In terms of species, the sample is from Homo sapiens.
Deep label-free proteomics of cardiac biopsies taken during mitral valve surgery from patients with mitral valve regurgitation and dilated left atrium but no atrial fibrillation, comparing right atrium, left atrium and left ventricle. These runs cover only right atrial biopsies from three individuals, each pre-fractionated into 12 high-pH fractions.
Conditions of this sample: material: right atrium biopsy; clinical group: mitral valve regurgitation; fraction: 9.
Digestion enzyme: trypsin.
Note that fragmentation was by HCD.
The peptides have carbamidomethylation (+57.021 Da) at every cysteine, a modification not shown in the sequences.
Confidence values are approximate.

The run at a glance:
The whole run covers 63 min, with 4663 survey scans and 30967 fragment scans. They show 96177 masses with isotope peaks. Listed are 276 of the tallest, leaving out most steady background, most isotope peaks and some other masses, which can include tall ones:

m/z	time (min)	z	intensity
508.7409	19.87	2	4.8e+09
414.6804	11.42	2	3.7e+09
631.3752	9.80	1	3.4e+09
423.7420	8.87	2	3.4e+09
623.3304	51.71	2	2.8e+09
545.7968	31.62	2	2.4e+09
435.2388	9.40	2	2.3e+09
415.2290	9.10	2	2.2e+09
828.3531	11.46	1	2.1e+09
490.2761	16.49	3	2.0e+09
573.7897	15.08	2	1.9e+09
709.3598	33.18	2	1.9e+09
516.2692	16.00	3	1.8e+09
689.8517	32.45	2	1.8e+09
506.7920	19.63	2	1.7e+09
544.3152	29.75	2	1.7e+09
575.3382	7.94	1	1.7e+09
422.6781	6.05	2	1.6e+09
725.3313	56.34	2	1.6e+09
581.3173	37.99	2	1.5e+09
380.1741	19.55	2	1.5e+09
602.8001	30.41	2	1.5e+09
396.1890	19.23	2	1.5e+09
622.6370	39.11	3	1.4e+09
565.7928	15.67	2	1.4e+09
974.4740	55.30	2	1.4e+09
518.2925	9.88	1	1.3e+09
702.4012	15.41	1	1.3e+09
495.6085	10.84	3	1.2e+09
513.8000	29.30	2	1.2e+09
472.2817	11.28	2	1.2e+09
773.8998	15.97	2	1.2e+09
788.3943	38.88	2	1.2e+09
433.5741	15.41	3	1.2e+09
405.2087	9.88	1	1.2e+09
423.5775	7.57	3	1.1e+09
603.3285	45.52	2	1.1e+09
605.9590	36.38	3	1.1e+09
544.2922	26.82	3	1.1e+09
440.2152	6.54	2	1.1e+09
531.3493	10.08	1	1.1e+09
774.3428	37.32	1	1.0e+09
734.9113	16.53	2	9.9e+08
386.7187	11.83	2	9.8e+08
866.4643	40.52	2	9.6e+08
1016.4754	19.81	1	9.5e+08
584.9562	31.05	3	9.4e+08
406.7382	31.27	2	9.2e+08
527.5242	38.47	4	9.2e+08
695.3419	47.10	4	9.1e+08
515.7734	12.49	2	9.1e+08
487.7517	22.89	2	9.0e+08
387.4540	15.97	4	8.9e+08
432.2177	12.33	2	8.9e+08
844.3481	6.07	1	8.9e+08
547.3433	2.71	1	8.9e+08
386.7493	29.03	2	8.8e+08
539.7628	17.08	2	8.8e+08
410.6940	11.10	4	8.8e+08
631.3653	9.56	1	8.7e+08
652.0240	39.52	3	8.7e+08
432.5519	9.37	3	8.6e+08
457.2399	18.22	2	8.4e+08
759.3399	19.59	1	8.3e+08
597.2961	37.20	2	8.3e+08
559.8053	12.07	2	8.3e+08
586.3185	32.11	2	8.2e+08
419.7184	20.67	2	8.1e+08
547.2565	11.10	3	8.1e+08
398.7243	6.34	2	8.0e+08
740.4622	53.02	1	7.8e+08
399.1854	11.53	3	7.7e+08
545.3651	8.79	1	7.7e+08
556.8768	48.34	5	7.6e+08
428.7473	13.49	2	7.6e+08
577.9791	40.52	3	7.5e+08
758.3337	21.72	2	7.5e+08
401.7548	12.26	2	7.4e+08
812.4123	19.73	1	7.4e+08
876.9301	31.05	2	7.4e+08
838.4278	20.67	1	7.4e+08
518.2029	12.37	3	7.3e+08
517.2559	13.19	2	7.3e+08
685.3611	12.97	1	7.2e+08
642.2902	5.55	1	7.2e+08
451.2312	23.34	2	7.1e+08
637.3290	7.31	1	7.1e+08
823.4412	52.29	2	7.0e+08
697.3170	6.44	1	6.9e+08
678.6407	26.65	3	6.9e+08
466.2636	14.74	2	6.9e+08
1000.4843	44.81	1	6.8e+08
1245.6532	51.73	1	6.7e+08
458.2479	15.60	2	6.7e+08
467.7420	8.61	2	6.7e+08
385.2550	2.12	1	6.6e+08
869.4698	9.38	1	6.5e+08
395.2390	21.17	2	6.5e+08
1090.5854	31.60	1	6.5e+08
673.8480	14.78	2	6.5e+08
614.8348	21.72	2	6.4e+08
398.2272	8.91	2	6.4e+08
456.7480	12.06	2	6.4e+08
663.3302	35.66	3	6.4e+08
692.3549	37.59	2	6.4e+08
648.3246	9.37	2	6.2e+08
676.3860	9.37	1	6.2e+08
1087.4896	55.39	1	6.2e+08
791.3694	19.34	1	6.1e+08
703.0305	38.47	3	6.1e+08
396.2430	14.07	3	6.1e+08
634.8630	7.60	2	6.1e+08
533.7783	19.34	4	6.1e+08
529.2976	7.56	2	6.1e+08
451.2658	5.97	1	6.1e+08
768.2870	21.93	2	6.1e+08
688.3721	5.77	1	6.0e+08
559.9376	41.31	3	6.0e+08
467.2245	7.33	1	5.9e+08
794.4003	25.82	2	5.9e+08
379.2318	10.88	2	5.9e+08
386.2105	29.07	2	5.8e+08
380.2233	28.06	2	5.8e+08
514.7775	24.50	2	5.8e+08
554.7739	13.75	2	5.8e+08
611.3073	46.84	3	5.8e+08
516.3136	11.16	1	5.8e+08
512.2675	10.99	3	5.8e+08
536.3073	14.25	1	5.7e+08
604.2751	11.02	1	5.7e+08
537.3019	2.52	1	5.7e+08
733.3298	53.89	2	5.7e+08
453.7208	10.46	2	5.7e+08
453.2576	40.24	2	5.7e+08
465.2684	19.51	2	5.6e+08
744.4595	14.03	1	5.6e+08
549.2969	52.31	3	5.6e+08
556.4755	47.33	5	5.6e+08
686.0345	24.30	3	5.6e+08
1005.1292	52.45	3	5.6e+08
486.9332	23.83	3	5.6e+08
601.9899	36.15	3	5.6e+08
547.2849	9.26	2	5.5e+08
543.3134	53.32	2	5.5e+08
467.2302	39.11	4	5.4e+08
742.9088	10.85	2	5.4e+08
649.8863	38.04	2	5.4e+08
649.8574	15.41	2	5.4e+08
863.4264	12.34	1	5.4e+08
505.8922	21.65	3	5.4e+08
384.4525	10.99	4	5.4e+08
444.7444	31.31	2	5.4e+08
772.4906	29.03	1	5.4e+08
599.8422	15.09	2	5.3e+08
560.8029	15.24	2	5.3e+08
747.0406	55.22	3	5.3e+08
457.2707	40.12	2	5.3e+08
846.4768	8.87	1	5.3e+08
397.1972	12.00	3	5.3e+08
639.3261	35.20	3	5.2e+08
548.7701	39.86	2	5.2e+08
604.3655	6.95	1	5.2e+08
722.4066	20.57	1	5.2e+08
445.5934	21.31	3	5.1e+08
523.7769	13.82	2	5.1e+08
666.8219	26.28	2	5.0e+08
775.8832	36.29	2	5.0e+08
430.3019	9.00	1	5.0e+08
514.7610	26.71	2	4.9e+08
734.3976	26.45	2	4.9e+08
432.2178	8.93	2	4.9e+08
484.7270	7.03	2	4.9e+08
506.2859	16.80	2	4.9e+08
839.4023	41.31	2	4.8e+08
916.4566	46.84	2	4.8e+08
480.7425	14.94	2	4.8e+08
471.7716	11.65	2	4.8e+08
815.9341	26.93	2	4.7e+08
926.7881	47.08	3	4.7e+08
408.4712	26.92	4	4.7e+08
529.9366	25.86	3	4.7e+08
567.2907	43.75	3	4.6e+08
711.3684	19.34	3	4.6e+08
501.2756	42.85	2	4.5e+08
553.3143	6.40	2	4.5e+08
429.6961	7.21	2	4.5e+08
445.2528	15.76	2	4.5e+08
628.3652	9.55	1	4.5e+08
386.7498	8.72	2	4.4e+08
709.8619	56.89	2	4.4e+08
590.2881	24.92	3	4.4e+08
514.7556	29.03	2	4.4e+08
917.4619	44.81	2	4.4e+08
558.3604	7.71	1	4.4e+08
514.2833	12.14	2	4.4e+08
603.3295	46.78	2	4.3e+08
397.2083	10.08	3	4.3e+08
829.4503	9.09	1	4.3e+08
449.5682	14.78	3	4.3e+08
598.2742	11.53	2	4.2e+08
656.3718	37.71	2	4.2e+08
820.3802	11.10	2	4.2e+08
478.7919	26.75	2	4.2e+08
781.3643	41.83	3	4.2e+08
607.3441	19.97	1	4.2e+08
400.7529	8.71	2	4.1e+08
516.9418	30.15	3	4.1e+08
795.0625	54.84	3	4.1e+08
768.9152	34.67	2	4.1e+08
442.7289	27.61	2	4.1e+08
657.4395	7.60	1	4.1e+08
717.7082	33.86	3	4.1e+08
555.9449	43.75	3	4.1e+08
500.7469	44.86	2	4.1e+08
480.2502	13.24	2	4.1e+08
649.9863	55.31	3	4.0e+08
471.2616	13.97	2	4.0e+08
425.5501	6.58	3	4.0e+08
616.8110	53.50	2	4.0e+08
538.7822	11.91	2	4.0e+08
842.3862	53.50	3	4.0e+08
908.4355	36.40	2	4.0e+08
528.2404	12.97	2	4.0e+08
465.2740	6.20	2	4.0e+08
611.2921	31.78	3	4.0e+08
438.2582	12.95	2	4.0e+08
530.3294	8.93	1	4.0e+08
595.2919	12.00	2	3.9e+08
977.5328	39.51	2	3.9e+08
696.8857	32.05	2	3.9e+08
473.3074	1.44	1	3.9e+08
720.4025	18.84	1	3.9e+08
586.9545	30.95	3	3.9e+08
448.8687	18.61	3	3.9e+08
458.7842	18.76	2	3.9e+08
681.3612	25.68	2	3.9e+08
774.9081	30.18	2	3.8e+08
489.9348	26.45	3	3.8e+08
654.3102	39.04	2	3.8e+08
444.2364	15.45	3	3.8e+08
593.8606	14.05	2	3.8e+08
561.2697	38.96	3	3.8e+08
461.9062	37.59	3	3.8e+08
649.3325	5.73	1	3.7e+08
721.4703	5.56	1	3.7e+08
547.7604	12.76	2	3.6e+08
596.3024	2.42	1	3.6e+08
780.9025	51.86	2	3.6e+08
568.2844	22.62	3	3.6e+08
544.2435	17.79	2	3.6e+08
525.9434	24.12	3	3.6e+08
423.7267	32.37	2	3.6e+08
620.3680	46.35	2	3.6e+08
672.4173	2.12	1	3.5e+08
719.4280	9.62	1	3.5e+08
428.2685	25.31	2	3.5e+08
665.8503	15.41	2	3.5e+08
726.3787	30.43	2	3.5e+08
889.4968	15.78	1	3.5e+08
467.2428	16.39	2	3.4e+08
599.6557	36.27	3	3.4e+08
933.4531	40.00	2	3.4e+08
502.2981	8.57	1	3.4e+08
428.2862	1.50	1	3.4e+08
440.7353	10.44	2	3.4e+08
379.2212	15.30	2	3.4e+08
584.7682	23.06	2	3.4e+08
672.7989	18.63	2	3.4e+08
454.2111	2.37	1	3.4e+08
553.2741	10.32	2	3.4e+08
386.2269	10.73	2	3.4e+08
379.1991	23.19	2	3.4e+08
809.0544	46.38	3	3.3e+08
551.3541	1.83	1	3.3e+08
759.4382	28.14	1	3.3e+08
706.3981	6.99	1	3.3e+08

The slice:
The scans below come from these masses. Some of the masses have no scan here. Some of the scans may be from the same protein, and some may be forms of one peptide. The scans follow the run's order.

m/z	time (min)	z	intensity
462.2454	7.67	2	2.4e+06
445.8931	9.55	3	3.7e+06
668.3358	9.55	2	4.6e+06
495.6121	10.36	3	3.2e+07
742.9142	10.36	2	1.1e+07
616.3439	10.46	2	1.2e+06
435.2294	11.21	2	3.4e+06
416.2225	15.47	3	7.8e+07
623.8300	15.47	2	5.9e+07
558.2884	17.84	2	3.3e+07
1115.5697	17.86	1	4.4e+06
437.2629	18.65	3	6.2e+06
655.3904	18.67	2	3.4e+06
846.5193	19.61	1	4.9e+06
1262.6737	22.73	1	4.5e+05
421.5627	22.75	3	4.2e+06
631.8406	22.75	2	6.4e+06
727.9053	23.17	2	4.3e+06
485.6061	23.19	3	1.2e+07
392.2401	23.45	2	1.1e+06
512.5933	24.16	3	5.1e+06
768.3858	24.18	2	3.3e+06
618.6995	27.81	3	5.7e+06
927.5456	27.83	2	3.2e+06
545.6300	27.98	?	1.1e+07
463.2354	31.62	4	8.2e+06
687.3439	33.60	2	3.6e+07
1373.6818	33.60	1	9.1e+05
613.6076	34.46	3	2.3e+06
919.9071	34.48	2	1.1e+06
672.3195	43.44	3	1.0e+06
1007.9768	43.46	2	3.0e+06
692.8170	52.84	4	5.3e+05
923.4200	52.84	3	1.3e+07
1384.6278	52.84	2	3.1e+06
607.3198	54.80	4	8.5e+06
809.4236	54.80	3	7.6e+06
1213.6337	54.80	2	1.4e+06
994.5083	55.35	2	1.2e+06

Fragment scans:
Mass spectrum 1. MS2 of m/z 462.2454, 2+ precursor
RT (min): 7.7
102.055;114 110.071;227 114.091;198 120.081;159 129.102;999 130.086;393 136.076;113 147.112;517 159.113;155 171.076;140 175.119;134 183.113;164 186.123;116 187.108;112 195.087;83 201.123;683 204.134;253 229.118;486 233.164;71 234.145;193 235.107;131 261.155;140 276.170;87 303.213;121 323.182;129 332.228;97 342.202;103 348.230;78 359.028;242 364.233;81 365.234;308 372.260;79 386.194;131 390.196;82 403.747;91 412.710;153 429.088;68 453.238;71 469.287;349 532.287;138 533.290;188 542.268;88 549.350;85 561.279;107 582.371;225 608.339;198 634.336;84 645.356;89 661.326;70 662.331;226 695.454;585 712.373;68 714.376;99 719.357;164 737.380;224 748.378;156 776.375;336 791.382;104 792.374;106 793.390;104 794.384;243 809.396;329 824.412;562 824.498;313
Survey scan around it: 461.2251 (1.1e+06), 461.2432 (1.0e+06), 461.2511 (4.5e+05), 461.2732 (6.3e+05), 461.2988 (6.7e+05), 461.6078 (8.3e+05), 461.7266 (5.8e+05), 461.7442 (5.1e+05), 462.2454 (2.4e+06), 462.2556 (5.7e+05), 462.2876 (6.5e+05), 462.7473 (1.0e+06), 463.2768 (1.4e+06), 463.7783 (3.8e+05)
Candidate sequences:
1. VSEFKEGK - strong, 95%
From: Splicing factor 3A subunit 1 (SF3A1, Q15459)
Identified fragments: y1 147.112; y2 204.134; y5 608.339; y6 737.380; y7 824.412; y7^2+ 412.710; b2 187.108; y1-H2O 129.102; y1-NH3 130.086; y2-H2O 186.123; a2 159.113; precursor-H2O^2+ 453.238; imm E 102.055; imm F 120.081

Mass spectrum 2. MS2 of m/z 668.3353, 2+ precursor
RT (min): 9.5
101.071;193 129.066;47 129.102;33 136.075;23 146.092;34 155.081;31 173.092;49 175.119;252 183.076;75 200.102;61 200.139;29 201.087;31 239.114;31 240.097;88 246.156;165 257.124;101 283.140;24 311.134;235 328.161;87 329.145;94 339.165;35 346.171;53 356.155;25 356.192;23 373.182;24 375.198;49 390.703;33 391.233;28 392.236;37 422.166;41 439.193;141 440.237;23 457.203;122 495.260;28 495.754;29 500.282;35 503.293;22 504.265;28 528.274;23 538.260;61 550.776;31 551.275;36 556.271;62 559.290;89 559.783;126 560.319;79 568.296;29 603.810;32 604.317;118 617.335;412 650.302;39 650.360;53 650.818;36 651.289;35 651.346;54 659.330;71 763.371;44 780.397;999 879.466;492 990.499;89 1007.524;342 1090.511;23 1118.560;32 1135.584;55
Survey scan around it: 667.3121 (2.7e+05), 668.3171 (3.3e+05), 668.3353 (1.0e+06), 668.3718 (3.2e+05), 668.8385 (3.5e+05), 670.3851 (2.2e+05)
Candidate sequences:
1. EAQQVYGGKEAR - very strong, 99%
From: Prostaglandin E synthase 2 (PTGES2, Q9H7Z7)
Identified fragments: y1 175.119; y2 246.156; y3 375.198; y4 503.293; y5 560.319; y6 617.335; y7 780.397; y7^2+ 390.703; y8 879.466; y8^2+ 440.237; y9 1007.524; y9^2+ 504.265; y10 1135.584; y10^2+ 568.296; y11^2+ 603.810; b2 201.087; b3 329.145; b4 457.203; b5 556.271; b10 1090.511; y7-NH3 763.371; y9-NH3 990.499; y9-H2O^2+ 495.260; y9-NH3^2+ 495.754; y10-NH3 1118.560; y10-H2O^2+ 559.290; y10-NH3^2+ 559.783; b2-H2O 183.076; b3-H2O 311.134; b4-H2O 439.193; b5-H2O 538.260; a2 173.092; a5 528.274; precursor-H2O^2+ 659.330; internal-AQ 200.102; internal-QQ 257.124; internal-AQQ 328.161; internal-QQV 356.192; imm Q 101.071; imm Y 136.075

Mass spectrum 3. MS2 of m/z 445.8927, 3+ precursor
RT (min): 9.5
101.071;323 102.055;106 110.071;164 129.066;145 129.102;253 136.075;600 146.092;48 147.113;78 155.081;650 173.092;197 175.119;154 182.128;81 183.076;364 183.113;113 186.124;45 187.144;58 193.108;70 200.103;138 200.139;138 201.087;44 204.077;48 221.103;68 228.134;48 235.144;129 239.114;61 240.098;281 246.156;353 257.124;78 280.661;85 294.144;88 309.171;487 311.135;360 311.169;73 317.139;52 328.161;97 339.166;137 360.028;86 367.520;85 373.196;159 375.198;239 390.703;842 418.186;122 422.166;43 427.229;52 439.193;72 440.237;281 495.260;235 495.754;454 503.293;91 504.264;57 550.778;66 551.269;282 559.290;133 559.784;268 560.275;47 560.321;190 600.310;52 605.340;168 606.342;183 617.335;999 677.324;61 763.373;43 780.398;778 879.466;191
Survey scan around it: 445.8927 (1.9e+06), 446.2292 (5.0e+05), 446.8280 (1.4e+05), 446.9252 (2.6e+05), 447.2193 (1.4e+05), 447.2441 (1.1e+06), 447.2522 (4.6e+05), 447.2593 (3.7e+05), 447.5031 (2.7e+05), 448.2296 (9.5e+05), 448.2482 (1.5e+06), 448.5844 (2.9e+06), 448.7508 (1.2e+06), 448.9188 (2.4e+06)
Same neutral mass as scan 2, at another charge and at about the same time. The peaks in common include that scan's y3, y4, y6, y7, y7^2+, y8, y8^2+ and y9^2+.
Candidate sequences:
1. EAQQVYGGKEAR - very strong, 99%
From: Prostaglandin E synthase 2 (PTGES2, Q9H7Z7)
Identified fragments: y1 175.119; y2 246.156; y3 375.198; y4 503.293; y5^2+ 280.661; y6 617.335; y6^2+ 309.171; y7 780.398; y7^2+ 390.703; y8 879.466; y8^2+ 440.237; y9^2+ 504.264; b2 201.087; y6-NH3 600.310; y7-NH3 763.373; y9-H2O^2+ 495.260; y9-NH3^2+ 495.754; y10-H2O^2+ 559.290; y10-NH3^2+ 559.784; b2-H2O 183.076; b3-H2O 311.135; b4-H2O 439.193; a1 102.055; a2 173.092; internal-GK 186.124; internal-AQ 200.103; internal-QV-CO 200.139; internal-QV 228.134; internal-QQ 257.124; internal-AQQ 328.161; internal-AQQV 427.229; imm Q 101.071; imm Y 136.075

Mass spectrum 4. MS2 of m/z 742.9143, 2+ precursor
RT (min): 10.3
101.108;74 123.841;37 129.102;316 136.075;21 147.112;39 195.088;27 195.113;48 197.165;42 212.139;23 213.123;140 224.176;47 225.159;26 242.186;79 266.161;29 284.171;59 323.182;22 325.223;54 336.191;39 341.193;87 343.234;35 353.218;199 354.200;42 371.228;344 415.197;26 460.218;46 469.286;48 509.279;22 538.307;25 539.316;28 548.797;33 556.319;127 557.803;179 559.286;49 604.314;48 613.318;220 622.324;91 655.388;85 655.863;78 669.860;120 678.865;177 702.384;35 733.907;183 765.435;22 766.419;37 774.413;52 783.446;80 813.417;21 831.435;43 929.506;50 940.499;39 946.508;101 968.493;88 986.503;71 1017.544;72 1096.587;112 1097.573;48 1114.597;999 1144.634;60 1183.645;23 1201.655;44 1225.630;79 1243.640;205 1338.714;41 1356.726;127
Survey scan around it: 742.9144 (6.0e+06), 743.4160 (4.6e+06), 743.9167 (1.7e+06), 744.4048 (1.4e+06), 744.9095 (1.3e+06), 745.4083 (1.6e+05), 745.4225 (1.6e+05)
Candidate sequences:
1. KLEPAYQVSKGHK - very strong, 99%
From: Myosin-binding protein C, cardiac-type (MYBPC3, Q14896)
Identified fragments: y1 147.112; y2 284.171; y3 341.193; y4 469.286; y5 556.319; y6 655.388; y7 783.446; y8 946.508; y9 1017.544; y9^2+ 509.279; y10 1114.597; y10^2+ 557.803; y11 1243.640; y11^2+ 622.324; y12 1356.726; y12^2+ 678.865; b2 242.186; b3 371.228; b5 539.316; b6 702.384; b8 929.506; b10 1144.634; b11 1201.655; b12 1338.714; b12^2+ 669.860; y1-H2O 129.102; y2-H2O 266.161; y3-H2O 323.182; y5-H2O 538.307; y7-H2O 765.435; y7-NH3 766.419; y10-H2O 1096.587; y10-NH3 1097.573; y10-H2O^2+ 548.797; y11-H2O 1225.630; y11-H2O^2+ 613.318; b2-H2O 224.176; b2-NH3 225.159; b3-H2O 353.218; b3-NH3 354.200; b7-NH3 813.417; b11-H2O 1183.645; a1 101.108; a3 343.234; precursor-H2O^2+ 733.907; internal-GH 195.088; internal-PAYQ 460.218; internal-PAYQV 559.286; imm Y 136.075

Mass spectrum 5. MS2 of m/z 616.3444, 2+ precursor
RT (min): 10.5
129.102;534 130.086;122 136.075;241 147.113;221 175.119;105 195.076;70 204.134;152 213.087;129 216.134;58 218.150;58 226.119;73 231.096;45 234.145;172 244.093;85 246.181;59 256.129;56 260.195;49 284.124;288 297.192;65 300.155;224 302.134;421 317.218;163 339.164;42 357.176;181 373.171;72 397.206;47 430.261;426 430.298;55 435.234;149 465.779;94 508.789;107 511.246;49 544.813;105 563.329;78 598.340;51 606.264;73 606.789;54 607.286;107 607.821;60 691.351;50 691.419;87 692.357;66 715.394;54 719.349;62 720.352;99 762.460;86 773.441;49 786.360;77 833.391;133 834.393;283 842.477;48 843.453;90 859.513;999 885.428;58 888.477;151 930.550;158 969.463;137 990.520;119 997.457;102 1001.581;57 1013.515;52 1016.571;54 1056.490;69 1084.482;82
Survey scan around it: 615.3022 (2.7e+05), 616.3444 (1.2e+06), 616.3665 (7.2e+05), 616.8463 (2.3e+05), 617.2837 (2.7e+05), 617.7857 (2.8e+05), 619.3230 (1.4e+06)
Candidate sequences:
1. (ac)-TSAAPAKKPYR - very strong, 99%
From: Tight junction-associated protein 1 (TJAP1, Q5JTD0)
Identified fragments: y1 175.119; y3 435.234; y4 563.329; y5 691.419; y6 762.460; y7 859.513; y7^2+ 430.261; y8 930.550; y8^2+ 465.779; y9 1001.581; y10^2+ 544.813; b2 231.096; b3 302.134; b4 373.171; b2-H2O 213.087; b3-H2O 284.124; internal-PAK 297.192; imm Y 136.075
Probably co-isolated: RSTCTINYSK, 2+, precursor 615.30. Ions: y1 147.113; y2 234.145; y3 397.206; b5 606.264; b6 719.349; b7 833.391

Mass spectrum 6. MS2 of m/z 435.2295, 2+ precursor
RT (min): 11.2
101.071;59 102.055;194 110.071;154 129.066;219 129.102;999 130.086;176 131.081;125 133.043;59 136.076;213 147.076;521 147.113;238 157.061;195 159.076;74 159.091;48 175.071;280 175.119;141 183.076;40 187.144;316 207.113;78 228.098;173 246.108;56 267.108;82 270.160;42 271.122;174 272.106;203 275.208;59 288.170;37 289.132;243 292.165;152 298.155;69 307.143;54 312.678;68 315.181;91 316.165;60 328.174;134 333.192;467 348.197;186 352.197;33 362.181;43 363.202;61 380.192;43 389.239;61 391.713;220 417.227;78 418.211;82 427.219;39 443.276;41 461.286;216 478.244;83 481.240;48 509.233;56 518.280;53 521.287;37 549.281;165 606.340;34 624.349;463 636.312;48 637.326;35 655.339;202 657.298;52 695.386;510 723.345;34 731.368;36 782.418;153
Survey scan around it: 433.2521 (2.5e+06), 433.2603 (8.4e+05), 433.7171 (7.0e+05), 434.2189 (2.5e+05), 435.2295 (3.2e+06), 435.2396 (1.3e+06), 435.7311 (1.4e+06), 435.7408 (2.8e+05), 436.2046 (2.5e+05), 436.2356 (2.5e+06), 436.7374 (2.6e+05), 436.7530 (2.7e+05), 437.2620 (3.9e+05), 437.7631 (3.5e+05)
Candidate sequences:
1. SSAYKWK - very strong, 99%
From: Inter-alpha-trypsin inhibitor heavy chain H4 (ITIH4, Q14624)
Identified fragments: y1 147.113; y2 333.192; y3 461.286; y4 624.349; y4^2+ 312.678; y5 695.386; y5^2+ 348.197; y6 782.418; y6^2+ 391.713; b2 175.071; b3 246.108; b6 723.345; y1-H2O 129.102; y1-NH3 130.086; y2-H2O 315.181; y2-NH3 316.165; y3-H2O 443.276; y4-H2O 606.340; b2-H2O 157.061; b3-H2O 228.098; a2 147.076; internal-SA-CO 131.081; internal-SA 159.076; internal-YK 292.165; internal-AYK 363.202; internal-YKW 478.244; internal-AYKW 549.281; imm Y 136.076; imm W 159.091

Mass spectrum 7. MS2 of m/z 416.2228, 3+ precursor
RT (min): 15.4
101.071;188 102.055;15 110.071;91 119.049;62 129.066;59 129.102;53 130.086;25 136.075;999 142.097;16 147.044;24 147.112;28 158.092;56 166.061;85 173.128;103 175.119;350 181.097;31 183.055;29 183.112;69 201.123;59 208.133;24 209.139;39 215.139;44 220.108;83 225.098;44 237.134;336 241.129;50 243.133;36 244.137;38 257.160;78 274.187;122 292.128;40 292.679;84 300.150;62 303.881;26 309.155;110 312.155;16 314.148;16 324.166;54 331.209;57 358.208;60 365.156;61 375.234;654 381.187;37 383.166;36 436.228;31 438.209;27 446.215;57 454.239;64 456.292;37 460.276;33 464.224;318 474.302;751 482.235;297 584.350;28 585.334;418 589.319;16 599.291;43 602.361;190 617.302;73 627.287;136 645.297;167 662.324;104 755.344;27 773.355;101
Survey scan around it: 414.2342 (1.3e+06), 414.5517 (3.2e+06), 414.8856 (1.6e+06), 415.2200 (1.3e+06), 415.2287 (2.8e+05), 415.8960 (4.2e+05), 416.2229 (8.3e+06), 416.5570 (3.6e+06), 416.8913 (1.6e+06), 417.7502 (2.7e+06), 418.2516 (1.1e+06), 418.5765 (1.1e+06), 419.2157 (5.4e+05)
Candidate sequences:
1. VHSGTYQVTVR - very strong, 99%
From: Myosin-binding protein C, cardiac-type (MYBPC3, Q14896)
Identified fragments: y1 175.119; y2 274.187; y3 375.234; y4 474.302; y5 602.361; b2 237.134; b3 324.166; b4 381.187; b5 482.235; b6 645.297; b7 773.355; y1-NH3 158.092; y2-NH3 257.160; y3-NH3 358.208; y4-H2O 456.292; y5-H2O 584.350; y5-NH3 585.334; y5-H2O^2+ 292.679; b5-H2O 464.224; b6-H2O 627.287; b6-H2O^2+ 314.148; b7-H2O 755.344; a2 209.139; a5 454.239; a6 617.302; internal-VT-CO 173.128; internal-VT-H2O 183.112; internal-VT 201.123; internal-HS 225.098; internal-YQ 292.128; internal-HSGT 383.166; imm Q 101.071; imm H 110.071; imm Y 136.075

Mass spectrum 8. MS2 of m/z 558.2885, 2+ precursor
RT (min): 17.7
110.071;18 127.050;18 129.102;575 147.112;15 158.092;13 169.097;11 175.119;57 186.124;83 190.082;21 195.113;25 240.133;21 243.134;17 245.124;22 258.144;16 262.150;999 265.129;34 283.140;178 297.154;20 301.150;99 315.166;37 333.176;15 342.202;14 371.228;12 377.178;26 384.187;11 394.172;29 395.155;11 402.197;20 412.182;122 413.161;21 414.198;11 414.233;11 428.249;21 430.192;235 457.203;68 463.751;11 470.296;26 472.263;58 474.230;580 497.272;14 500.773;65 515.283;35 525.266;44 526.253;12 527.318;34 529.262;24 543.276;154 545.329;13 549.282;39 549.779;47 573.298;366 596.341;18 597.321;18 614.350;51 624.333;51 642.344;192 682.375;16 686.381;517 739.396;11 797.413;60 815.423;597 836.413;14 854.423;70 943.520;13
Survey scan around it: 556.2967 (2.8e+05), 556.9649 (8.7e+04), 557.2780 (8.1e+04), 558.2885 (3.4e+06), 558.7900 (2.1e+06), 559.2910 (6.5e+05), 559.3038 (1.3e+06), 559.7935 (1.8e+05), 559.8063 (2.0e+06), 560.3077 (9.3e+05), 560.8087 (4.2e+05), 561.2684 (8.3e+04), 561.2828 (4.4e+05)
Candidate sequences:
1. N(deam)GKELVPDSR - very strong, 99%
From: Myosin-binding protein C, cardiac-type (MYBPC3, Q14896)
Identified fragments: y1 175.119; y2 262.150; y3 377.178; y4 474.230; y5 573.298; y6 686.381; y7 815.423; y8 943.520; y8^2+ 472.263; y9^2+ 500.773; b3 301.150; b4 430.192; b5 543.276; b6 642.344; b7 739.396; b8 854.423; y1-NH3 158.092; y2-NH3 245.124; y4-NH3 457.203; y7-H2O 797.413; y8-NH3^2+ 463.751; b3-H2O 283.140; b4-H2O 412.182; b4-NH3 413.161; b5-H2O 525.266; b5-NH3 526.253; b6-H2O 624.333; b8-H2O 836.413; a4 402.197; a5 515.283; a6 614.350; precursor-H2O^2+ 549.282; precursor-NH3^2+ 549.779; internal-GK 186.124; internal-KE-H2O 240.133; internal-EL 243.134; internal-KE 258.144; internal-GKE-H2O 297.154; internal-GKE 315.166; internal-ELV 342.202; internal-KEL 371.228; internal-GKEL 428.249; internal-KELV 470.296

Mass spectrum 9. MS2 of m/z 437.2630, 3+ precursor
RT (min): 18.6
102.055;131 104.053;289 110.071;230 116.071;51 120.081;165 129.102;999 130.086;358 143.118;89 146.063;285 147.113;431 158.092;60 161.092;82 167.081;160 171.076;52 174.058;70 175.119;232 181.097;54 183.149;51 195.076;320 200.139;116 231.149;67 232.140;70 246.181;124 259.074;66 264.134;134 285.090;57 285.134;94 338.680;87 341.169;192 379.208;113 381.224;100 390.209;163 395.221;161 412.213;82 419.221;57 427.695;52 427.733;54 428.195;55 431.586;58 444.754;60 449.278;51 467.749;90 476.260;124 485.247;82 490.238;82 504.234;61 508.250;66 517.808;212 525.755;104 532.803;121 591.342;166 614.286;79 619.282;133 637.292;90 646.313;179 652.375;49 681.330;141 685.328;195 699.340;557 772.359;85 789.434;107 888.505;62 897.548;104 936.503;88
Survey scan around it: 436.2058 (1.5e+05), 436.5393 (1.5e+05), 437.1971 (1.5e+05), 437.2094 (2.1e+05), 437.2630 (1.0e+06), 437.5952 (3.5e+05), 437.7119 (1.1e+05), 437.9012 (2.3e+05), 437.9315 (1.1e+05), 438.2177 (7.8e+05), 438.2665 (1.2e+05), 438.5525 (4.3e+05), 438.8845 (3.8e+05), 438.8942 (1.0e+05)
Candidate sequences:
1. KFHGDRIPIVK - very strong, 99%
From: Beta-1,3-glucosyltransferase (B3GLCT, Q6Y288)
Identified fragments: y1 147.113; y2 246.181; y8 897.548; y8^2+ 449.278; y9^2+ 517.808; y10^2+ 591.342; b7^2+ 427.733; b8^2+ 476.260; b9^2+ 532.803; y1-H2O 129.102; y1-NH3 130.086; b3-H2O 395.221; b7-NH3^2+ 419.221; b8-NH3^2+ 467.749; precursor-NH3^3+ 431.586; imm H 110.071; imm F 120.081

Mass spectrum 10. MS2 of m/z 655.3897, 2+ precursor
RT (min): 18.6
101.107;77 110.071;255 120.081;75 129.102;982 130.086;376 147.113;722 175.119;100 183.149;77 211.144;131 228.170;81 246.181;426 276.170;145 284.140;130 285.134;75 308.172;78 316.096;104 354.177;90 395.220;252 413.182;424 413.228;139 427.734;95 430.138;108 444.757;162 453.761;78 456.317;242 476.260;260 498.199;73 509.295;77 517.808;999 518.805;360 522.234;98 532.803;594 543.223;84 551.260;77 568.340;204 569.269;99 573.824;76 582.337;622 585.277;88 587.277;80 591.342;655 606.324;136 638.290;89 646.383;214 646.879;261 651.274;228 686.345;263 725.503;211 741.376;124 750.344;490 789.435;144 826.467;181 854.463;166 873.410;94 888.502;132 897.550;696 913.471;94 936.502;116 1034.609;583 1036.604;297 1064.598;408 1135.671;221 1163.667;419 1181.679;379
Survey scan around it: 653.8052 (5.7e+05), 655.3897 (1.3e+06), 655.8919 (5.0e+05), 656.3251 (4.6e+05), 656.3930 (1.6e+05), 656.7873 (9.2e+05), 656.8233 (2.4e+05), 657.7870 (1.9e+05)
Same neutral mass as scan 9, in a different charge state and at about the same time. Shared peaks include scan 9's b7^2+, b8^2+, b9^2+, y1, y2, y8, y9^2+ and y10^2+.
Candidate sequences:
1. KFHGDRIPIVK - very strong, 99%
From: Beta-1,3-glucosyltransferase (B3GLCT, Q6Y288)
Identified fragments: y1 147.113; y2 246.181; y4 456.317; y6 725.503; y8 897.550; y9 1034.609; y9^2+ 517.808; y10 1181.679; y10^2+ 591.342; b2 276.170; b3 413.228; b5 585.277; b6 741.376; b7 854.463; b7^2+ 427.734; b8^2+ 476.260; b9 1064.598; b9^2+ 532.803; b10 1163.667; b10^2+ 582.337; y1-H2O 129.102; y1-NH3 130.086; y2-H2O 228.170; y9-NH3^2+ 509.295; b3-H2O 395.220; b5-H2O^2+ 284.140; b10-NH3^2+ 573.824; a1 101.107; a7 826.467; a9 1036.604; a10 1135.671; precursor-H2O^2+ 646.383; precursor-NH3^2+ 646.879; internal-IP-CO 183.149; internal-IP 211.144; internal-FH 285.134; imm H 110.071; imm F 120.081

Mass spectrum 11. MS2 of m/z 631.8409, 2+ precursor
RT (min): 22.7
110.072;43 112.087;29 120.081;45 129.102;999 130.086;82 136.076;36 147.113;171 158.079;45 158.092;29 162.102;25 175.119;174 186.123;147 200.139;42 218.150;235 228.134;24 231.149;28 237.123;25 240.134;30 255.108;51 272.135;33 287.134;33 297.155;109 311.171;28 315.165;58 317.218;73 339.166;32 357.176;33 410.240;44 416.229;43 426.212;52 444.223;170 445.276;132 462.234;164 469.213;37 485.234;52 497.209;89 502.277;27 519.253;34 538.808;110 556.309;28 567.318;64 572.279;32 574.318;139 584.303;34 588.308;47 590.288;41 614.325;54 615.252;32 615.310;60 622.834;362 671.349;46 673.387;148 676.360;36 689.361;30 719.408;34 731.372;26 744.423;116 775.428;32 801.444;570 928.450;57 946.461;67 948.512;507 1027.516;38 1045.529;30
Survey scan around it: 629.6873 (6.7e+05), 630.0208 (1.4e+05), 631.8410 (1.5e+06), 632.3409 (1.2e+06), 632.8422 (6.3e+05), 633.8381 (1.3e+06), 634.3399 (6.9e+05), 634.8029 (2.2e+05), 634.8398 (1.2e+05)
Candidate sequences:
1. EGKFGAVEGAVAK - very strong, 99%
From: Prostaglandin E synthase 2 (PTGES2, Q9H7Z7)
Identified fragments: y1 147.113; y2 218.150; y3 317.218; y5 445.276; y6 574.318; y7 673.387; y8 744.423; y9 801.444; y10 948.512; y11^2+ 538.808; y12^2+ 567.318; b3 315.165; b4 462.234; b5 519.253; b6 590.288; b7 689.361; b10 946.461; b11 1045.529; y1-H2O 129.102; y1-NH3 130.086; y2-H2O 200.139; y6-H2O 556.309; b3-H2O 297.155; b4-H2O 444.223; b6-H2O 572.279; b6-NH3^2+ 287.134; b7-H2O 671.349; b10-H2O 928.450; b11-H2O 1027.516; precursor-H2O^2+ 622.834; internal-GK 186.123; internal-GAV 228.134; internal-GAVE 357.176; imm F 120.081

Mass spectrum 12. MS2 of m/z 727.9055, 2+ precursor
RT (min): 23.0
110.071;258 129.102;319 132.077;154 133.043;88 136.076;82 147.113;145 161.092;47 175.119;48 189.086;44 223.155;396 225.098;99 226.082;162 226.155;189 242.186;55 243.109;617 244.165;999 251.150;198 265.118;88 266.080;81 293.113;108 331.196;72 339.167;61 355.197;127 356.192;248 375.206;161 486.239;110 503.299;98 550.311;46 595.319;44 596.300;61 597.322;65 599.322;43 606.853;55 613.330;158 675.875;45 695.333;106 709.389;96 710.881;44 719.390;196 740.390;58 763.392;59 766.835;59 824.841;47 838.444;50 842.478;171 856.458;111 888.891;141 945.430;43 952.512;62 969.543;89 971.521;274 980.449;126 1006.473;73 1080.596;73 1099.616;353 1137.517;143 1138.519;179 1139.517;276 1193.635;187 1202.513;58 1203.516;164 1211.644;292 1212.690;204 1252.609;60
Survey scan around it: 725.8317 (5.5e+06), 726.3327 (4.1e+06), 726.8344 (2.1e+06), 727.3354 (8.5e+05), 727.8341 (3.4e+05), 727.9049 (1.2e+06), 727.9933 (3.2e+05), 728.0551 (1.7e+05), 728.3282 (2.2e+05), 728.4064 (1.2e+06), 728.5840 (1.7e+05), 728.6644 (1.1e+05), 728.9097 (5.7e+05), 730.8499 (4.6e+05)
Candidate sequences:
1. NQLKELPEKMPK - very strong, 99%
From: Decorin (DCN, P07585)
Identified fragments: y1 147.113; y2 244.165; y3 375.206; y4 503.299; y7 842.478; y8 971.521; y9 1099.616; y9^2+ 550.311; y10 1212.690; y10^2+ 606.853; b2 243.109; b3 356.192; b5 613.330; b8 952.512; b9 1080.596; b10 1211.644; y1-H2O 129.102; y2-H2O 226.155; b2-H2O 225.098; b2-NH3 226.082; b3-NH3 339.167; b5-H2O 595.319; b5-NH3 596.300; b6-NH3 709.389; b6-NH3^2+ 355.197; b10-H2O 1193.635; b10-H2O^2+ 597.322; precursor-NH3^2+ 719.390; internal-LK 242.186; internal-PEKM 486.239

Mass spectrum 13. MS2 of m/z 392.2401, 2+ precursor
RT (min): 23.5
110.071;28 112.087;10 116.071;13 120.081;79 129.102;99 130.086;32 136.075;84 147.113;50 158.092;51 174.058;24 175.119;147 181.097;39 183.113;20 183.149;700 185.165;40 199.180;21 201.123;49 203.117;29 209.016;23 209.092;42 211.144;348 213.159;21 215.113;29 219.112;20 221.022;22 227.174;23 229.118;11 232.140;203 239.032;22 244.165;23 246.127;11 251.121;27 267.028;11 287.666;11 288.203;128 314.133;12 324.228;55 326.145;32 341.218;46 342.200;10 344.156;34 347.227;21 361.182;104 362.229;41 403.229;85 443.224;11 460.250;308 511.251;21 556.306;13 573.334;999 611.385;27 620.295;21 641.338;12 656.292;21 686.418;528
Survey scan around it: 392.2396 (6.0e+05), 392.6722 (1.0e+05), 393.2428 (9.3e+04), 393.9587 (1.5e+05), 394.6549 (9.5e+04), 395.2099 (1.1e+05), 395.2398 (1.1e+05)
Candidate sequences:
1. PLLVEGR - very strong, 99%
From: Protein N-terminal asparagine amidohydrolase (NTAN1, Q96AB6) (or a close relative)
Identified fragments: y1 175.119; y2 232.140; y3 361.182; y4 460.250; y5 573.334; y6 686.418; b2 211.144; b3 324.228; y1-NH3 158.092; y2-NH3 215.113; y3-NH3 344.156; y4-NH3 443.224; y5-NH3 556.306; a2 183.149; internal-LV-CO 185.165; internal-LL-CO 199.180; internal-VE-CO 201.123; internal-LV 213.159; internal-LL 227.174; internal-VE 229.118; internal-LVE 342.200; imm R-NH3 112.087

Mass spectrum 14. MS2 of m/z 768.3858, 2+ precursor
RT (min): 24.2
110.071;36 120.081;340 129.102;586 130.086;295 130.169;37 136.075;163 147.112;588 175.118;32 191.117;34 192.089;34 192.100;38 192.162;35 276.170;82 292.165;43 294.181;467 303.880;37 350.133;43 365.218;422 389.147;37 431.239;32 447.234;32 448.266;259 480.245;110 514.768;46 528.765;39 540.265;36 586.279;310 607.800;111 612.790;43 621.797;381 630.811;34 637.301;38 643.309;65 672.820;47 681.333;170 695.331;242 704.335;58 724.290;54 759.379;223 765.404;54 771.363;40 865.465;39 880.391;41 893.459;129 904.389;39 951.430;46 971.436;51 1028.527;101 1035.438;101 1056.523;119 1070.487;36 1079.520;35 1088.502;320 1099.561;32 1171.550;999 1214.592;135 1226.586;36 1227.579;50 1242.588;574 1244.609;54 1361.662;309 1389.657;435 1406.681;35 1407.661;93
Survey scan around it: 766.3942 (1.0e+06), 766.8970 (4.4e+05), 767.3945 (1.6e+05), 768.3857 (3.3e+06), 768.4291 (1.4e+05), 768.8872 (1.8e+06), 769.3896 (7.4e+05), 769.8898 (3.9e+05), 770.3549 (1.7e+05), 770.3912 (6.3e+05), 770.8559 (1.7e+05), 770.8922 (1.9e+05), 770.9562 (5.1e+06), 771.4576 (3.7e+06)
Candidate sequences:
1. YKRPGYGAYDAFK - very strong, 98%
From: Eukaryotic translation initiation factor 2 subunit 1 (EIF2S1, P05198)
Identified fragments: y1 147.112; y2 294.181; y3 365.218; y4 480.245; y5 643.309; y7 771.363; y10 1088.502; y11 1244.609; b2 292.165; b3 448.266; b6 765.404; b8 893.459; b8^2+ 447.234; b9 1056.523; b9^2+ 528.765; b10 1171.550; b10^2+ 586.279; b11 1242.588; b11^2+ 621.797; b12 1389.657; b12^2+ 695.331; y1-H2O 129.102; y1-NH3 130.086; y2-H2O 276.170; y10-H2O 1070.487; y11-H2O 1226.586; y11-NH3 1227.579; b3-NH3 431.239; b11-H2O^2+ 612.790; a8 865.465; a9 1028.527; a11 1214.592; a12 1361.662; precursor-H2O^2+ 759.379; internal-AYD 350.133; imm F 120.081; imm Y 136.075

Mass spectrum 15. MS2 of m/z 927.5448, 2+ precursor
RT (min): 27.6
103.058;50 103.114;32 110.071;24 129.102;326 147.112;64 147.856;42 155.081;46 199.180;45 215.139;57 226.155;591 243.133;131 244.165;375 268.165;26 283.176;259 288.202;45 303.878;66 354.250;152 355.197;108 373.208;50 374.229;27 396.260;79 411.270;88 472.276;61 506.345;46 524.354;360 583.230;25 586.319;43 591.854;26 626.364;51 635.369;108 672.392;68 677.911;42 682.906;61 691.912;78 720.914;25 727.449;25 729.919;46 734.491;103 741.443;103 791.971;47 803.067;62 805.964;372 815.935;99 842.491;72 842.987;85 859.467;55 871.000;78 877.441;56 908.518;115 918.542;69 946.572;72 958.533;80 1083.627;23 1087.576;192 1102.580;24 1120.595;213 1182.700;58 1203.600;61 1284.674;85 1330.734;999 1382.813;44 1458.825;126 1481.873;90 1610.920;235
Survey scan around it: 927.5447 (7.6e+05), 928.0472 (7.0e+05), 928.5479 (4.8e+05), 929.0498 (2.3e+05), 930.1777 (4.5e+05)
Candidate sequences:
1. IGPKKPLPDHVSIVEPK - very strong, 99%
From: Small ribosomal subunit protein uS3 (RPS3, P23396)
Identified fragments: y1 147.112; y2 244.165; y3 373.208; y4 472.276; y6 672.392; y8 908.518; y10 1120.595; y12 1330.734; y13 1458.825; y13^2+ 729.919; y15^2+ 842.491; y16^2+ 871.000; b3 268.165; b4 396.260; b5 524.354; b7 734.491; b9 946.572; b10 1083.627; b11 1182.700; b11^2+ 591.854; b12^2+ 635.369; b13 1382.813; b13^2+ 691.912; b14 1481.873; b14^2+ 741.443; b15 1610.920; b15^2+ 805.964; y1-H2O 129.102; y2-H2O 226.155; y3-H2O 355.197; y10-H2O 1102.580; y13-H2O^2+ 720.914; b5-H2O 506.345; b12-H2O^2+ 626.364; b13-H2O^2+ 682.906; precursor-H2O^2+ 918.542; internal-GP 155.081; internal-GPK 283.176; internal-PKK 354.250; internal-GPKK 411.270; imm H 110.071; y15^2+ iso1 842.987

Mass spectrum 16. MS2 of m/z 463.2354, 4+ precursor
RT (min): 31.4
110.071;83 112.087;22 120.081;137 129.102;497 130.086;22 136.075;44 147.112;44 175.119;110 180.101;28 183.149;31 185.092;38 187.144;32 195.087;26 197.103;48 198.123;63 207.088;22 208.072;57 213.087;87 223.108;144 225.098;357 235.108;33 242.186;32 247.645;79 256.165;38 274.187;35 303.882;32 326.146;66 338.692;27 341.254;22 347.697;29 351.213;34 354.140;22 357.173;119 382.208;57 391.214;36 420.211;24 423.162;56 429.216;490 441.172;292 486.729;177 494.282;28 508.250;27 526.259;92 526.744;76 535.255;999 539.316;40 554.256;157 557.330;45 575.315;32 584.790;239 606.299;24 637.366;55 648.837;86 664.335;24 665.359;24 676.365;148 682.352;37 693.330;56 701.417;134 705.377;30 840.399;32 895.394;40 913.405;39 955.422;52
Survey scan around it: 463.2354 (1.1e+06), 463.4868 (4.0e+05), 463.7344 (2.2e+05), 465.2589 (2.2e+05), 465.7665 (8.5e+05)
Candidate sequences: none found

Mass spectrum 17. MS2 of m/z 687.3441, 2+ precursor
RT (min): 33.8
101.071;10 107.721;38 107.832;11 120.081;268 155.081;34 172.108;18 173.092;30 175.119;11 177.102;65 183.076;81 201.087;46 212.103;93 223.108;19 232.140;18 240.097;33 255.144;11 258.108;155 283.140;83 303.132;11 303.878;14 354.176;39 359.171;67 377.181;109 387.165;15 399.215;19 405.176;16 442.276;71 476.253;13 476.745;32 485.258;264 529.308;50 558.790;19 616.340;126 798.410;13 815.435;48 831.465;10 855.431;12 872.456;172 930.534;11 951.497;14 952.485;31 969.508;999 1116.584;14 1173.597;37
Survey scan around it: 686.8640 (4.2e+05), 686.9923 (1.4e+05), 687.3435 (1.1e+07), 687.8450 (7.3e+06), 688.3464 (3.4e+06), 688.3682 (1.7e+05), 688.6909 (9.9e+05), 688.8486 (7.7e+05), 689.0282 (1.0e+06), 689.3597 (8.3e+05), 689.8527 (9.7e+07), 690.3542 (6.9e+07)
Candidate sequences:
1. EAGFPGQASSPLGR - very strong, 99%
From: Atypical kinase COQ8A, mitochondrial (COQ8A, Q8NI60)
Identified fragments: y1 175.119; y2 232.140; y4 442.276; y5 529.308; y6 616.340; y8 815.435; y9 872.456; y10 969.508; y10^2+ 485.258; y11 1116.584; y11^2+ 558.790; y12 1173.597; b2 201.087; b3 258.108; b4 405.176; y8-NH3 798.410; y8-H2O^2+ 399.215; y9-NH3 855.431; y10-H2O 951.497; y10-NH3 952.485; y10-H2O^2+ 476.253; y10-NH3^2+ 476.745; b2-H2O 183.076; b3-H2O 240.097; b4-H2O 387.165; a2 173.092; a4 377.181; internal-PG 155.081; internal-PGQ 283.140; internal-PGQA 354.176; internal-GFPG 359.171; imm Q 101.071; imm F 120.081

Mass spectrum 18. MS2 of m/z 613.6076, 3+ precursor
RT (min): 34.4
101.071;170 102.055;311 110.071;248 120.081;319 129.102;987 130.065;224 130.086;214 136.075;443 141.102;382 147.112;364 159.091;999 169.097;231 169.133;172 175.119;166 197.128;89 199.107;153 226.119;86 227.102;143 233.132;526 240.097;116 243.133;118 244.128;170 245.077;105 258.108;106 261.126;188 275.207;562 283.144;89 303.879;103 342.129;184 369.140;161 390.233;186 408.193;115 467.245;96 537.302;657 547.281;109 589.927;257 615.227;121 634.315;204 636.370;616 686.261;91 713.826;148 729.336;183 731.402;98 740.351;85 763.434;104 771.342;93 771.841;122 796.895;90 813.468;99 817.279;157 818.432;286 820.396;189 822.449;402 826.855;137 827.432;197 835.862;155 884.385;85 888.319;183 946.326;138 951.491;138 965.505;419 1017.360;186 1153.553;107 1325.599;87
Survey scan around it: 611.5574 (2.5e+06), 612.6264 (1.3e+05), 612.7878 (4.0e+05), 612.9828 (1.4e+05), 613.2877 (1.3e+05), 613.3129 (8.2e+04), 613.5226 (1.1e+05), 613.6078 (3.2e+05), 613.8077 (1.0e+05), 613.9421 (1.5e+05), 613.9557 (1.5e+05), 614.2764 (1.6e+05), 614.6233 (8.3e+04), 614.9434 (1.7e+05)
Candidate sequences:
1. APEDTGDSDEWVFDKK - very strong, 99%
From: Myosin-binding protein C, cardiac-type (MYBPC3, Q14896)
Identified fragments: y1 147.112; y2 275.207; y3 390.233; y4 537.302; y5 636.370; y6 822.449; y7 951.491; y9 1153.553; y11 1325.599; y12^2+ 713.826; y13^2+ 771.342; y14^2+ 835.862; y15^2+ 884.385; y15^3+ 589.927; b2 169.097; b7 686.261; b9 888.319; b10 1017.360; y1-H2O 129.102; y1-NH3 130.086; y7-H2O^2+ 467.245; y14-H2O^2+ 826.855; a2 141.102; internal-PE-CO 199.107; internal-PE 227.102; internal-DK 244.128; internal-ED 245.077; internal-PED 342.129; internal-PEDTGD 615.227; imm E 102.055; imm F 120.081; imm W 159.091; y13^2+ iso1 771.841

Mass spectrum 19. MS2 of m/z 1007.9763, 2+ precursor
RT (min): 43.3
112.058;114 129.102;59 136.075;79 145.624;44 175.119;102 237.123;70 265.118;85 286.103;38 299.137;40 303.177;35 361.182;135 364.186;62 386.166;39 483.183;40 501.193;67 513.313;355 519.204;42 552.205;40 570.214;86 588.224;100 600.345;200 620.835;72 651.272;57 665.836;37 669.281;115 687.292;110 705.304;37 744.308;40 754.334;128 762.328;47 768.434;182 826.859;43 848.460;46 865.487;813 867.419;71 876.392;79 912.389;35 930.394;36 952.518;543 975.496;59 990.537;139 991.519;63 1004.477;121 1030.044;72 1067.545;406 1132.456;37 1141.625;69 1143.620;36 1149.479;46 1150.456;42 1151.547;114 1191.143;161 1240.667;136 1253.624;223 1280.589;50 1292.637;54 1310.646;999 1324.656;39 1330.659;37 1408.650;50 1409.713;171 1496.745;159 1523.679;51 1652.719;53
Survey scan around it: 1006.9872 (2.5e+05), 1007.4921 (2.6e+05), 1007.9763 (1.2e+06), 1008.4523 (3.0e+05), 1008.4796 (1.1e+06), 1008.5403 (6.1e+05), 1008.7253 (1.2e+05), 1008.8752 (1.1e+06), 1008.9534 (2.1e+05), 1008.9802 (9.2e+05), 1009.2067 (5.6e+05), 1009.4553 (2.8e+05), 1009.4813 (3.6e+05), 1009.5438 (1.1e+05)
Candidate sequences:
1. N(deam)STGGTSVGWDSPPASPLQR - very strong, 98%
From: Alpha-1-syntrophin (SNTA1, Q13424)
Identified fragments: y1 175.119; y2 303.177; y4 513.313; y5 600.345; y7 768.434; y8 865.487; y9 952.518; y10 1067.545; y11 1253.624; y12 1310.646; y13 1409.713; y14 1496.745; b6 519.204; b8 705.304; b9 762.328; b12 1150.456; y8-NH3 848.460; y12-H2O 1292.637; b3-H2O 286.103; b6-H2O 501.193; b7-H2O 588.224; b8-H2O 687.292; b9-H2O 744.308; b10-H2O 930.394; b12-H2O 1132.456

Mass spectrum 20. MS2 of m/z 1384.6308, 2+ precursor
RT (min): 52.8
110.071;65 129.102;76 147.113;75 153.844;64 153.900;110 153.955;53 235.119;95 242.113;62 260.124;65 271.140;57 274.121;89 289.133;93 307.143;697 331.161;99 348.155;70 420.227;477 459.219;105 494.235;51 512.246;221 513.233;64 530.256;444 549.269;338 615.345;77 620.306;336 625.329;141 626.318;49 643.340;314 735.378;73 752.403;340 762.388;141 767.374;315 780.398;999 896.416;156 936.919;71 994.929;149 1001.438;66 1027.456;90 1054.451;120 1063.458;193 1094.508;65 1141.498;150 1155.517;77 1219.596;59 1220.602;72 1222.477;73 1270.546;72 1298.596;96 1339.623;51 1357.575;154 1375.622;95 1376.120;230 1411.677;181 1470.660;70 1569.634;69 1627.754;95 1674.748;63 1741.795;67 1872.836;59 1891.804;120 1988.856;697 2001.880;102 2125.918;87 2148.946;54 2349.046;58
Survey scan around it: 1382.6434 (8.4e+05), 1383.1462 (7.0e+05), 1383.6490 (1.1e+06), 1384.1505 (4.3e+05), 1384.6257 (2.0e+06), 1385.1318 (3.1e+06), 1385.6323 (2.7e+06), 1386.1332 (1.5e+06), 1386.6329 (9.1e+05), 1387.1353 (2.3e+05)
Candidate sequences:
1. TSAAQAIHPGCGFLSENMEFAELCK - very strong, 99%
From: Methylcrotonoyl-CoA carboxylase subunit alpha, mitochondrial (MCCC1, Q96RQ3)
Identified fragments: y1 147.113; y2 307.143; y3 420.227; y4 549.269; y5 620.306; y6 767.374; y7 896.416; y8 1027.456; y9 1141.498; y10 1270.546; y11 1357.575; y12 1470.660; y14 1674.748; y16 1891.804; y17 1988.856; y17^2+ 994.929; y18 2125.918; y18^2+ 1063.458; y20^2+ 1155.517; b3 260.124; b4 331.161; b5 459.219; b6 530.256; b7 643.340; b8 780.398; b11 1094.508; b13 1298.596; b14 1411.677; b16 1627.754; b17 1741.795; b18 1872.836; b18^2+ 936.919; b19 2001.880; b19^2+ 1001.438; b20 2148.946; y1-H2O 129.102; y2-H2O 289.133; y18-H2O^2+ 1054.451; b3-H2O 242.113; b6-H2O 512.246; b6-NH3 513.233; b7-H2O 625.329; b7-NH3 626.318; b8-H2O 762.388; a7 615.345; a8 752.403; precursor-H2O^2+ 1375.622; precursor-NH3^2+ 1376.120; internal-HP 235.119; internal-AAQ 271.140; internal-LC 274.121; internal-EFA 348.155; imm H 110.071

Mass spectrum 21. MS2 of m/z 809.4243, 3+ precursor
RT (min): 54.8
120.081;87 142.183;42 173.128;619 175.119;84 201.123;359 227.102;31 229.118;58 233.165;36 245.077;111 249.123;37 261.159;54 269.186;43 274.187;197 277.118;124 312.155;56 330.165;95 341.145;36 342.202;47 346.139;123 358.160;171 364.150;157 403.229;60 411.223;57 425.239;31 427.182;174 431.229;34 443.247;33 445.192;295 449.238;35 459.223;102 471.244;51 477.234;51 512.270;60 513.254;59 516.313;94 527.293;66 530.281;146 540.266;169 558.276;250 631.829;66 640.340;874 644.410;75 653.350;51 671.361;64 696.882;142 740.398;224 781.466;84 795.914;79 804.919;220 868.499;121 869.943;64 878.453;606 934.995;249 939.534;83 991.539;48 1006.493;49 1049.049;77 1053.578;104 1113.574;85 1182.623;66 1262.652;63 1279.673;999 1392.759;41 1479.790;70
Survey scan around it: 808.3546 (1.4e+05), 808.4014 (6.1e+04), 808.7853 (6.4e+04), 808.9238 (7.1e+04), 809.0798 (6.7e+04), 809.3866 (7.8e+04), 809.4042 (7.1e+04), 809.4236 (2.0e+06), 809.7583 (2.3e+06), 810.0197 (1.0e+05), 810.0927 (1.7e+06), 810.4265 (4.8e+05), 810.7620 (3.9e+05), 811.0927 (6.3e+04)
Candidate sequences:
1. SLEDLIFESLPENASHKLEVR - very strong, 99%
From: Arginyl-tRNA--protein transferase 1 (ATE1, O95260)
Identified fragments: y1 175.119; y2 274.187; y3 403.229; y4 516.313; y5 644.410; y6 781.466; y7 868.499; y8 939.534; y9 1053.578; y9^2+ 527.293; y10 1182.623; y11 1279.673; y11^2+ 640.340; y12 1392.759; y12^2+ 696.882; y13 1479.790; y13^2+ 740.398; y14^2+ 804.919; y15^2+ 878.453; y16^2+ 934.995; y17^2+ 991.539; y18^2+ 1049.049; y19^2+ 1113.574; b2 201.123; b3 330.165; b4 445.192; b5 558.276; b6 671.361; y11-NH3 1262.652; y11-NH3^2+ 631.829; y14-H2O^2+ 795.914; y15-NH3^2+ 869.943; b3-H2O 312.155; b4-H2O 427.182; b5-H2O 540.266; b6-H2O 653.350; a2 173.128; a5 530.281; internal-PE 227.102; internal-DL 229.118; internal-IF-CO 233.165; internal-ED 245.077; internal-FE-CO 249.123; internal-IF 261.159; internal-FE 277.118; internal-PEN 341.145; internal-DLI 342.202; internal-FES-H2O 346.139; internal-LED 358.160; internal-FES 364.150; internal-LEDL 471.244; internal-IFES 477.234; imm F 120.081

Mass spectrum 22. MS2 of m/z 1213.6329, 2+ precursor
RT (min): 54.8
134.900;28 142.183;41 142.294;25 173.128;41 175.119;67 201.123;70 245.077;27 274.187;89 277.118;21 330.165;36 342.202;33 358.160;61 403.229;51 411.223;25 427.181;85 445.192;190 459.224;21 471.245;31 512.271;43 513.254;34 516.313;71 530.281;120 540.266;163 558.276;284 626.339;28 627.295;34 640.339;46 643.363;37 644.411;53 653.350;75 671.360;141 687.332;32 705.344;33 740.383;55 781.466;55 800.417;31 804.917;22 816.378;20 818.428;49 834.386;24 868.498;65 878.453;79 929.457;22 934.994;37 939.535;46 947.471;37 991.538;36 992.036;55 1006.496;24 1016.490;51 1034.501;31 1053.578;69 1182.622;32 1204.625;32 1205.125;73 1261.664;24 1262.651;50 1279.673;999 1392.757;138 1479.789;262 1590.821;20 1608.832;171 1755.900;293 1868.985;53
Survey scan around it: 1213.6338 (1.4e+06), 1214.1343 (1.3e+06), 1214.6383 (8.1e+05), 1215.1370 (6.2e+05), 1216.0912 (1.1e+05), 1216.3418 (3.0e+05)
Same neutral mass as scan 21, at another charge and at about the same time. Recurring here: scan 21's y11, y11^2+, y12, y13, y14^2+, y15^2+, y16^2+ and y17^2+.
Candidate sequences:
1. SLEDLIFESLPENASHKLEVR - very strong, 99%
From: Arginyl-tRNA--protein transferase 1 (ATE1, O95260)
Identified fragments: y1 175.119; y2 274.187; y3 403.229; y4 516.313; y5 644.411; y6 781.466; y7 868.498; y8 939.535; y9 1053.578; y10 1182.622; y11 1279.673; y11^2+ 640.339; y12 1392.757; y13 1479.789; y14 1608.832; y14^2+ 804.917; y15 1755.900; y15^2+ 878.453; y16 1868.985; y16^2+ 934.994; y17^2+ 991.538; b2 201.123; b3 330.165; b4 445.192; b5 558.276; b6 671.360; b7 818.428; b8 947.471; b9 1034.501; y11-H2O 1261.664; y11-NH3 1262.651; y14-H2O 1590.821; b4-H2O 427.181; b5-H2O 540.266; b6-H2O 653.350; b7-H2O 800.417; b8-H2O 929.457; b9-H2O 1016.490; a2 173.128; a5 530.281; a6 643.363; precursor-H2O^2+ 1204.625; precursor-NH3^2+ 1205.125; internal-ED 245.077; internal-FE 277.118; internal-DLI 342.202; internal-LED 358.160; internal-LEDL 471.245; y17^2+ iso1 992.036

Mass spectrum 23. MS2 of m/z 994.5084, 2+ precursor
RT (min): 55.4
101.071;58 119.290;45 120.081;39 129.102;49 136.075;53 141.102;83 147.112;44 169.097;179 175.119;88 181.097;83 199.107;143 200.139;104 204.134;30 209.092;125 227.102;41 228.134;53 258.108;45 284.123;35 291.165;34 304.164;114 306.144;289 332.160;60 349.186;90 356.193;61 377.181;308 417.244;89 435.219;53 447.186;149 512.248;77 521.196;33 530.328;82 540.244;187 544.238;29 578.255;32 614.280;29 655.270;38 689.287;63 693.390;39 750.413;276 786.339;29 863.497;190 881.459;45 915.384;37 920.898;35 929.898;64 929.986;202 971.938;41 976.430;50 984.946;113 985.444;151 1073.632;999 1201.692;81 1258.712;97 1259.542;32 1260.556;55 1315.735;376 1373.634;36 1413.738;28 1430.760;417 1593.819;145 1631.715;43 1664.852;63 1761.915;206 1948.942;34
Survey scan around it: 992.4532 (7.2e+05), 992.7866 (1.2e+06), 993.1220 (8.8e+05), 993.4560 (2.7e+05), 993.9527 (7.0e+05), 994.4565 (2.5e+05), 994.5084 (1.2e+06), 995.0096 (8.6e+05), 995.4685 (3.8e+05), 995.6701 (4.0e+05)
Candidate sequences:
1. EPPAYDGGQPILGYILER - very strong, 99%
From: Myosin-binding protein C, cardiac-type (MYBPC3, Q14896)
Identified fragments: y1 175.119; y2 304.164; y3 417.244; y4 530.328; y5 693.390; y6 750.413; y7 863.497; y9 1073.632; y10 1201.692; y11 1258.712; y12 1315.735; y13 1430.760; y14 1593.819; y15 1664.852; y16 1761.915; y16^2+ 881.459; y17^2+ 929.986; b2 227.102; b9 915.384; y13-NH3 1413.738; b2-H2O 209.092; b3-H2O 306.144; b4-H2O 377.181; b5-H2O 540.244; b6-H2O 655.270; a2 199.107; internal-PA-CO 141.102; internal-PA 169.097; internal-PAY 332.160; internal-PAYD 447.186; internal-PPAYD 544.238; imm Q 101.071; imm Y 136.075

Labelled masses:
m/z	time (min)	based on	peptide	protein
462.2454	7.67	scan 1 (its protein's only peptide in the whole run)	VSEFKEGK	SF3A1 (rests on one peptide)
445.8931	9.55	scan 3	EAQQVYGGKEAR	PTGES2
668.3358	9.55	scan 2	EAQQVYGGKEAR	PTGES2
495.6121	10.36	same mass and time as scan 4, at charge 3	KLEPAYQVSKGHK	MYBPC3
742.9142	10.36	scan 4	KLEPAYQVSKGHK	MYBPC3
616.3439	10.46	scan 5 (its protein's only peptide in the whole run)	(ac)-TSAAPAKKPYR	TJAP1 (rests on one peptide)
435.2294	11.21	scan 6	SSAYKWK	ITIH4
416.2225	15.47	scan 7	VHSGTYQVTVR	MYBPC3
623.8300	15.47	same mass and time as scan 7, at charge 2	VHSGTYQVTVR	MYBPC3
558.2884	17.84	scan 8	N(deam)GKELVPDSR	MYBPC3
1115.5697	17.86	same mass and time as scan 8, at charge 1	N(deam)GKELVPDSR	MYBPC3
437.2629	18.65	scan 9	KFHGDRIPIVK	B3GLCT
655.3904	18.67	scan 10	KFHGDRIPIVK	B3GLCT
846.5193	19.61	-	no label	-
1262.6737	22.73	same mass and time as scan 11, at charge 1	EGKFGAVEGAVAK	PTGES2
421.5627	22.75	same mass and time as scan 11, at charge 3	EGKFGAVEGAVAK	PTGES2
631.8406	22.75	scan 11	EGKFGAVEGAVAK	PTGES2
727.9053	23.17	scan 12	NQLKELPEKMPK	DCN
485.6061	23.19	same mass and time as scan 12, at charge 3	NQLKELPEKMPK	DCN
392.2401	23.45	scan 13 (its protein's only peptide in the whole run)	PLLVEGR	NTAN1 (or a close relative) (rests on one peptide)
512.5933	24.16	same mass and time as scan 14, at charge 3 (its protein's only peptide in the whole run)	YKRPGYGAYDAFK	EIF2S1 (rests on one peptide)
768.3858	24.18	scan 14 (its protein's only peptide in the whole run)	YKRPGYGAYDAFK	EIF2S1 (rests on one peptide)
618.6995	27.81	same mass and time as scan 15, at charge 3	IGPKKPLPDHVSIVEPK	RPS3
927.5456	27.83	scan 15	IGPKKPLPDHVSIVEPK	RPS3
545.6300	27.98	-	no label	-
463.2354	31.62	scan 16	no label	-
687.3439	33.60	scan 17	EAGFPGQASSPLGR	COQ8A
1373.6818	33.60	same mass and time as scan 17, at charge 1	EAGFPGQASSPLGR	COQ8A
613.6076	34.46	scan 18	APEDTGDSDEWVFDKK	MYBPC3
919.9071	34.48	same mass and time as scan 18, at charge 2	APEDTGDSDEWVFDKK	MYBPC3
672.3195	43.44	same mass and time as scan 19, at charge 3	N(deam)STGGTSVGWDSPPASPLQR	SNTA1
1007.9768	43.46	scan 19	N(deam)STGGTSVGWDSPPASPLQR	SNTA1
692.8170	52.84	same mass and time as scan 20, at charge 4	TSAAQAIHPGCGFLSENMEFAELCK	MCCC1
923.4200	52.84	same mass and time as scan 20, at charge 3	TSAAQAIHPGCGFLSENMEFAELCK	MCCC1
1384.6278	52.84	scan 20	TSAAQAIHPGCGFLSENMEFAELCK	MCCC1
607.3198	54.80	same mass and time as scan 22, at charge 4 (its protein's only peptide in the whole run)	SLEDLIFESLPENASHKLEVR	ATE1 (rests on one peptide)
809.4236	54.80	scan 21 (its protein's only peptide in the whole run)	SLEDLIFESLPENASHKLEVR	ATE1 (rests on one peptide)
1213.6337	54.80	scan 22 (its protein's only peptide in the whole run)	SLEDLIFESLPENASHKLEVR	ATE1 (rests on one peptide)
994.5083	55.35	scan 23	EPPAYDGGQPILGYILER	MYBPC3

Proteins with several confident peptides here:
- Scans 2, 3 and 11: 2 peptides of Prostaglandin E synthase 2 (PTGES2, Q9H7Z7). These scans cover residues 217-228 and 267-279 of its 377 residues.
- Scans 4, 7, 8, 18 and 23: 5 peptides of Myosin-binding protein C, cardiac-type (MYBPC3, Q14896). These scans cover residues 368-380, 580-589, 701-716, 793-810 and 1038-1048 of its 1274 residues.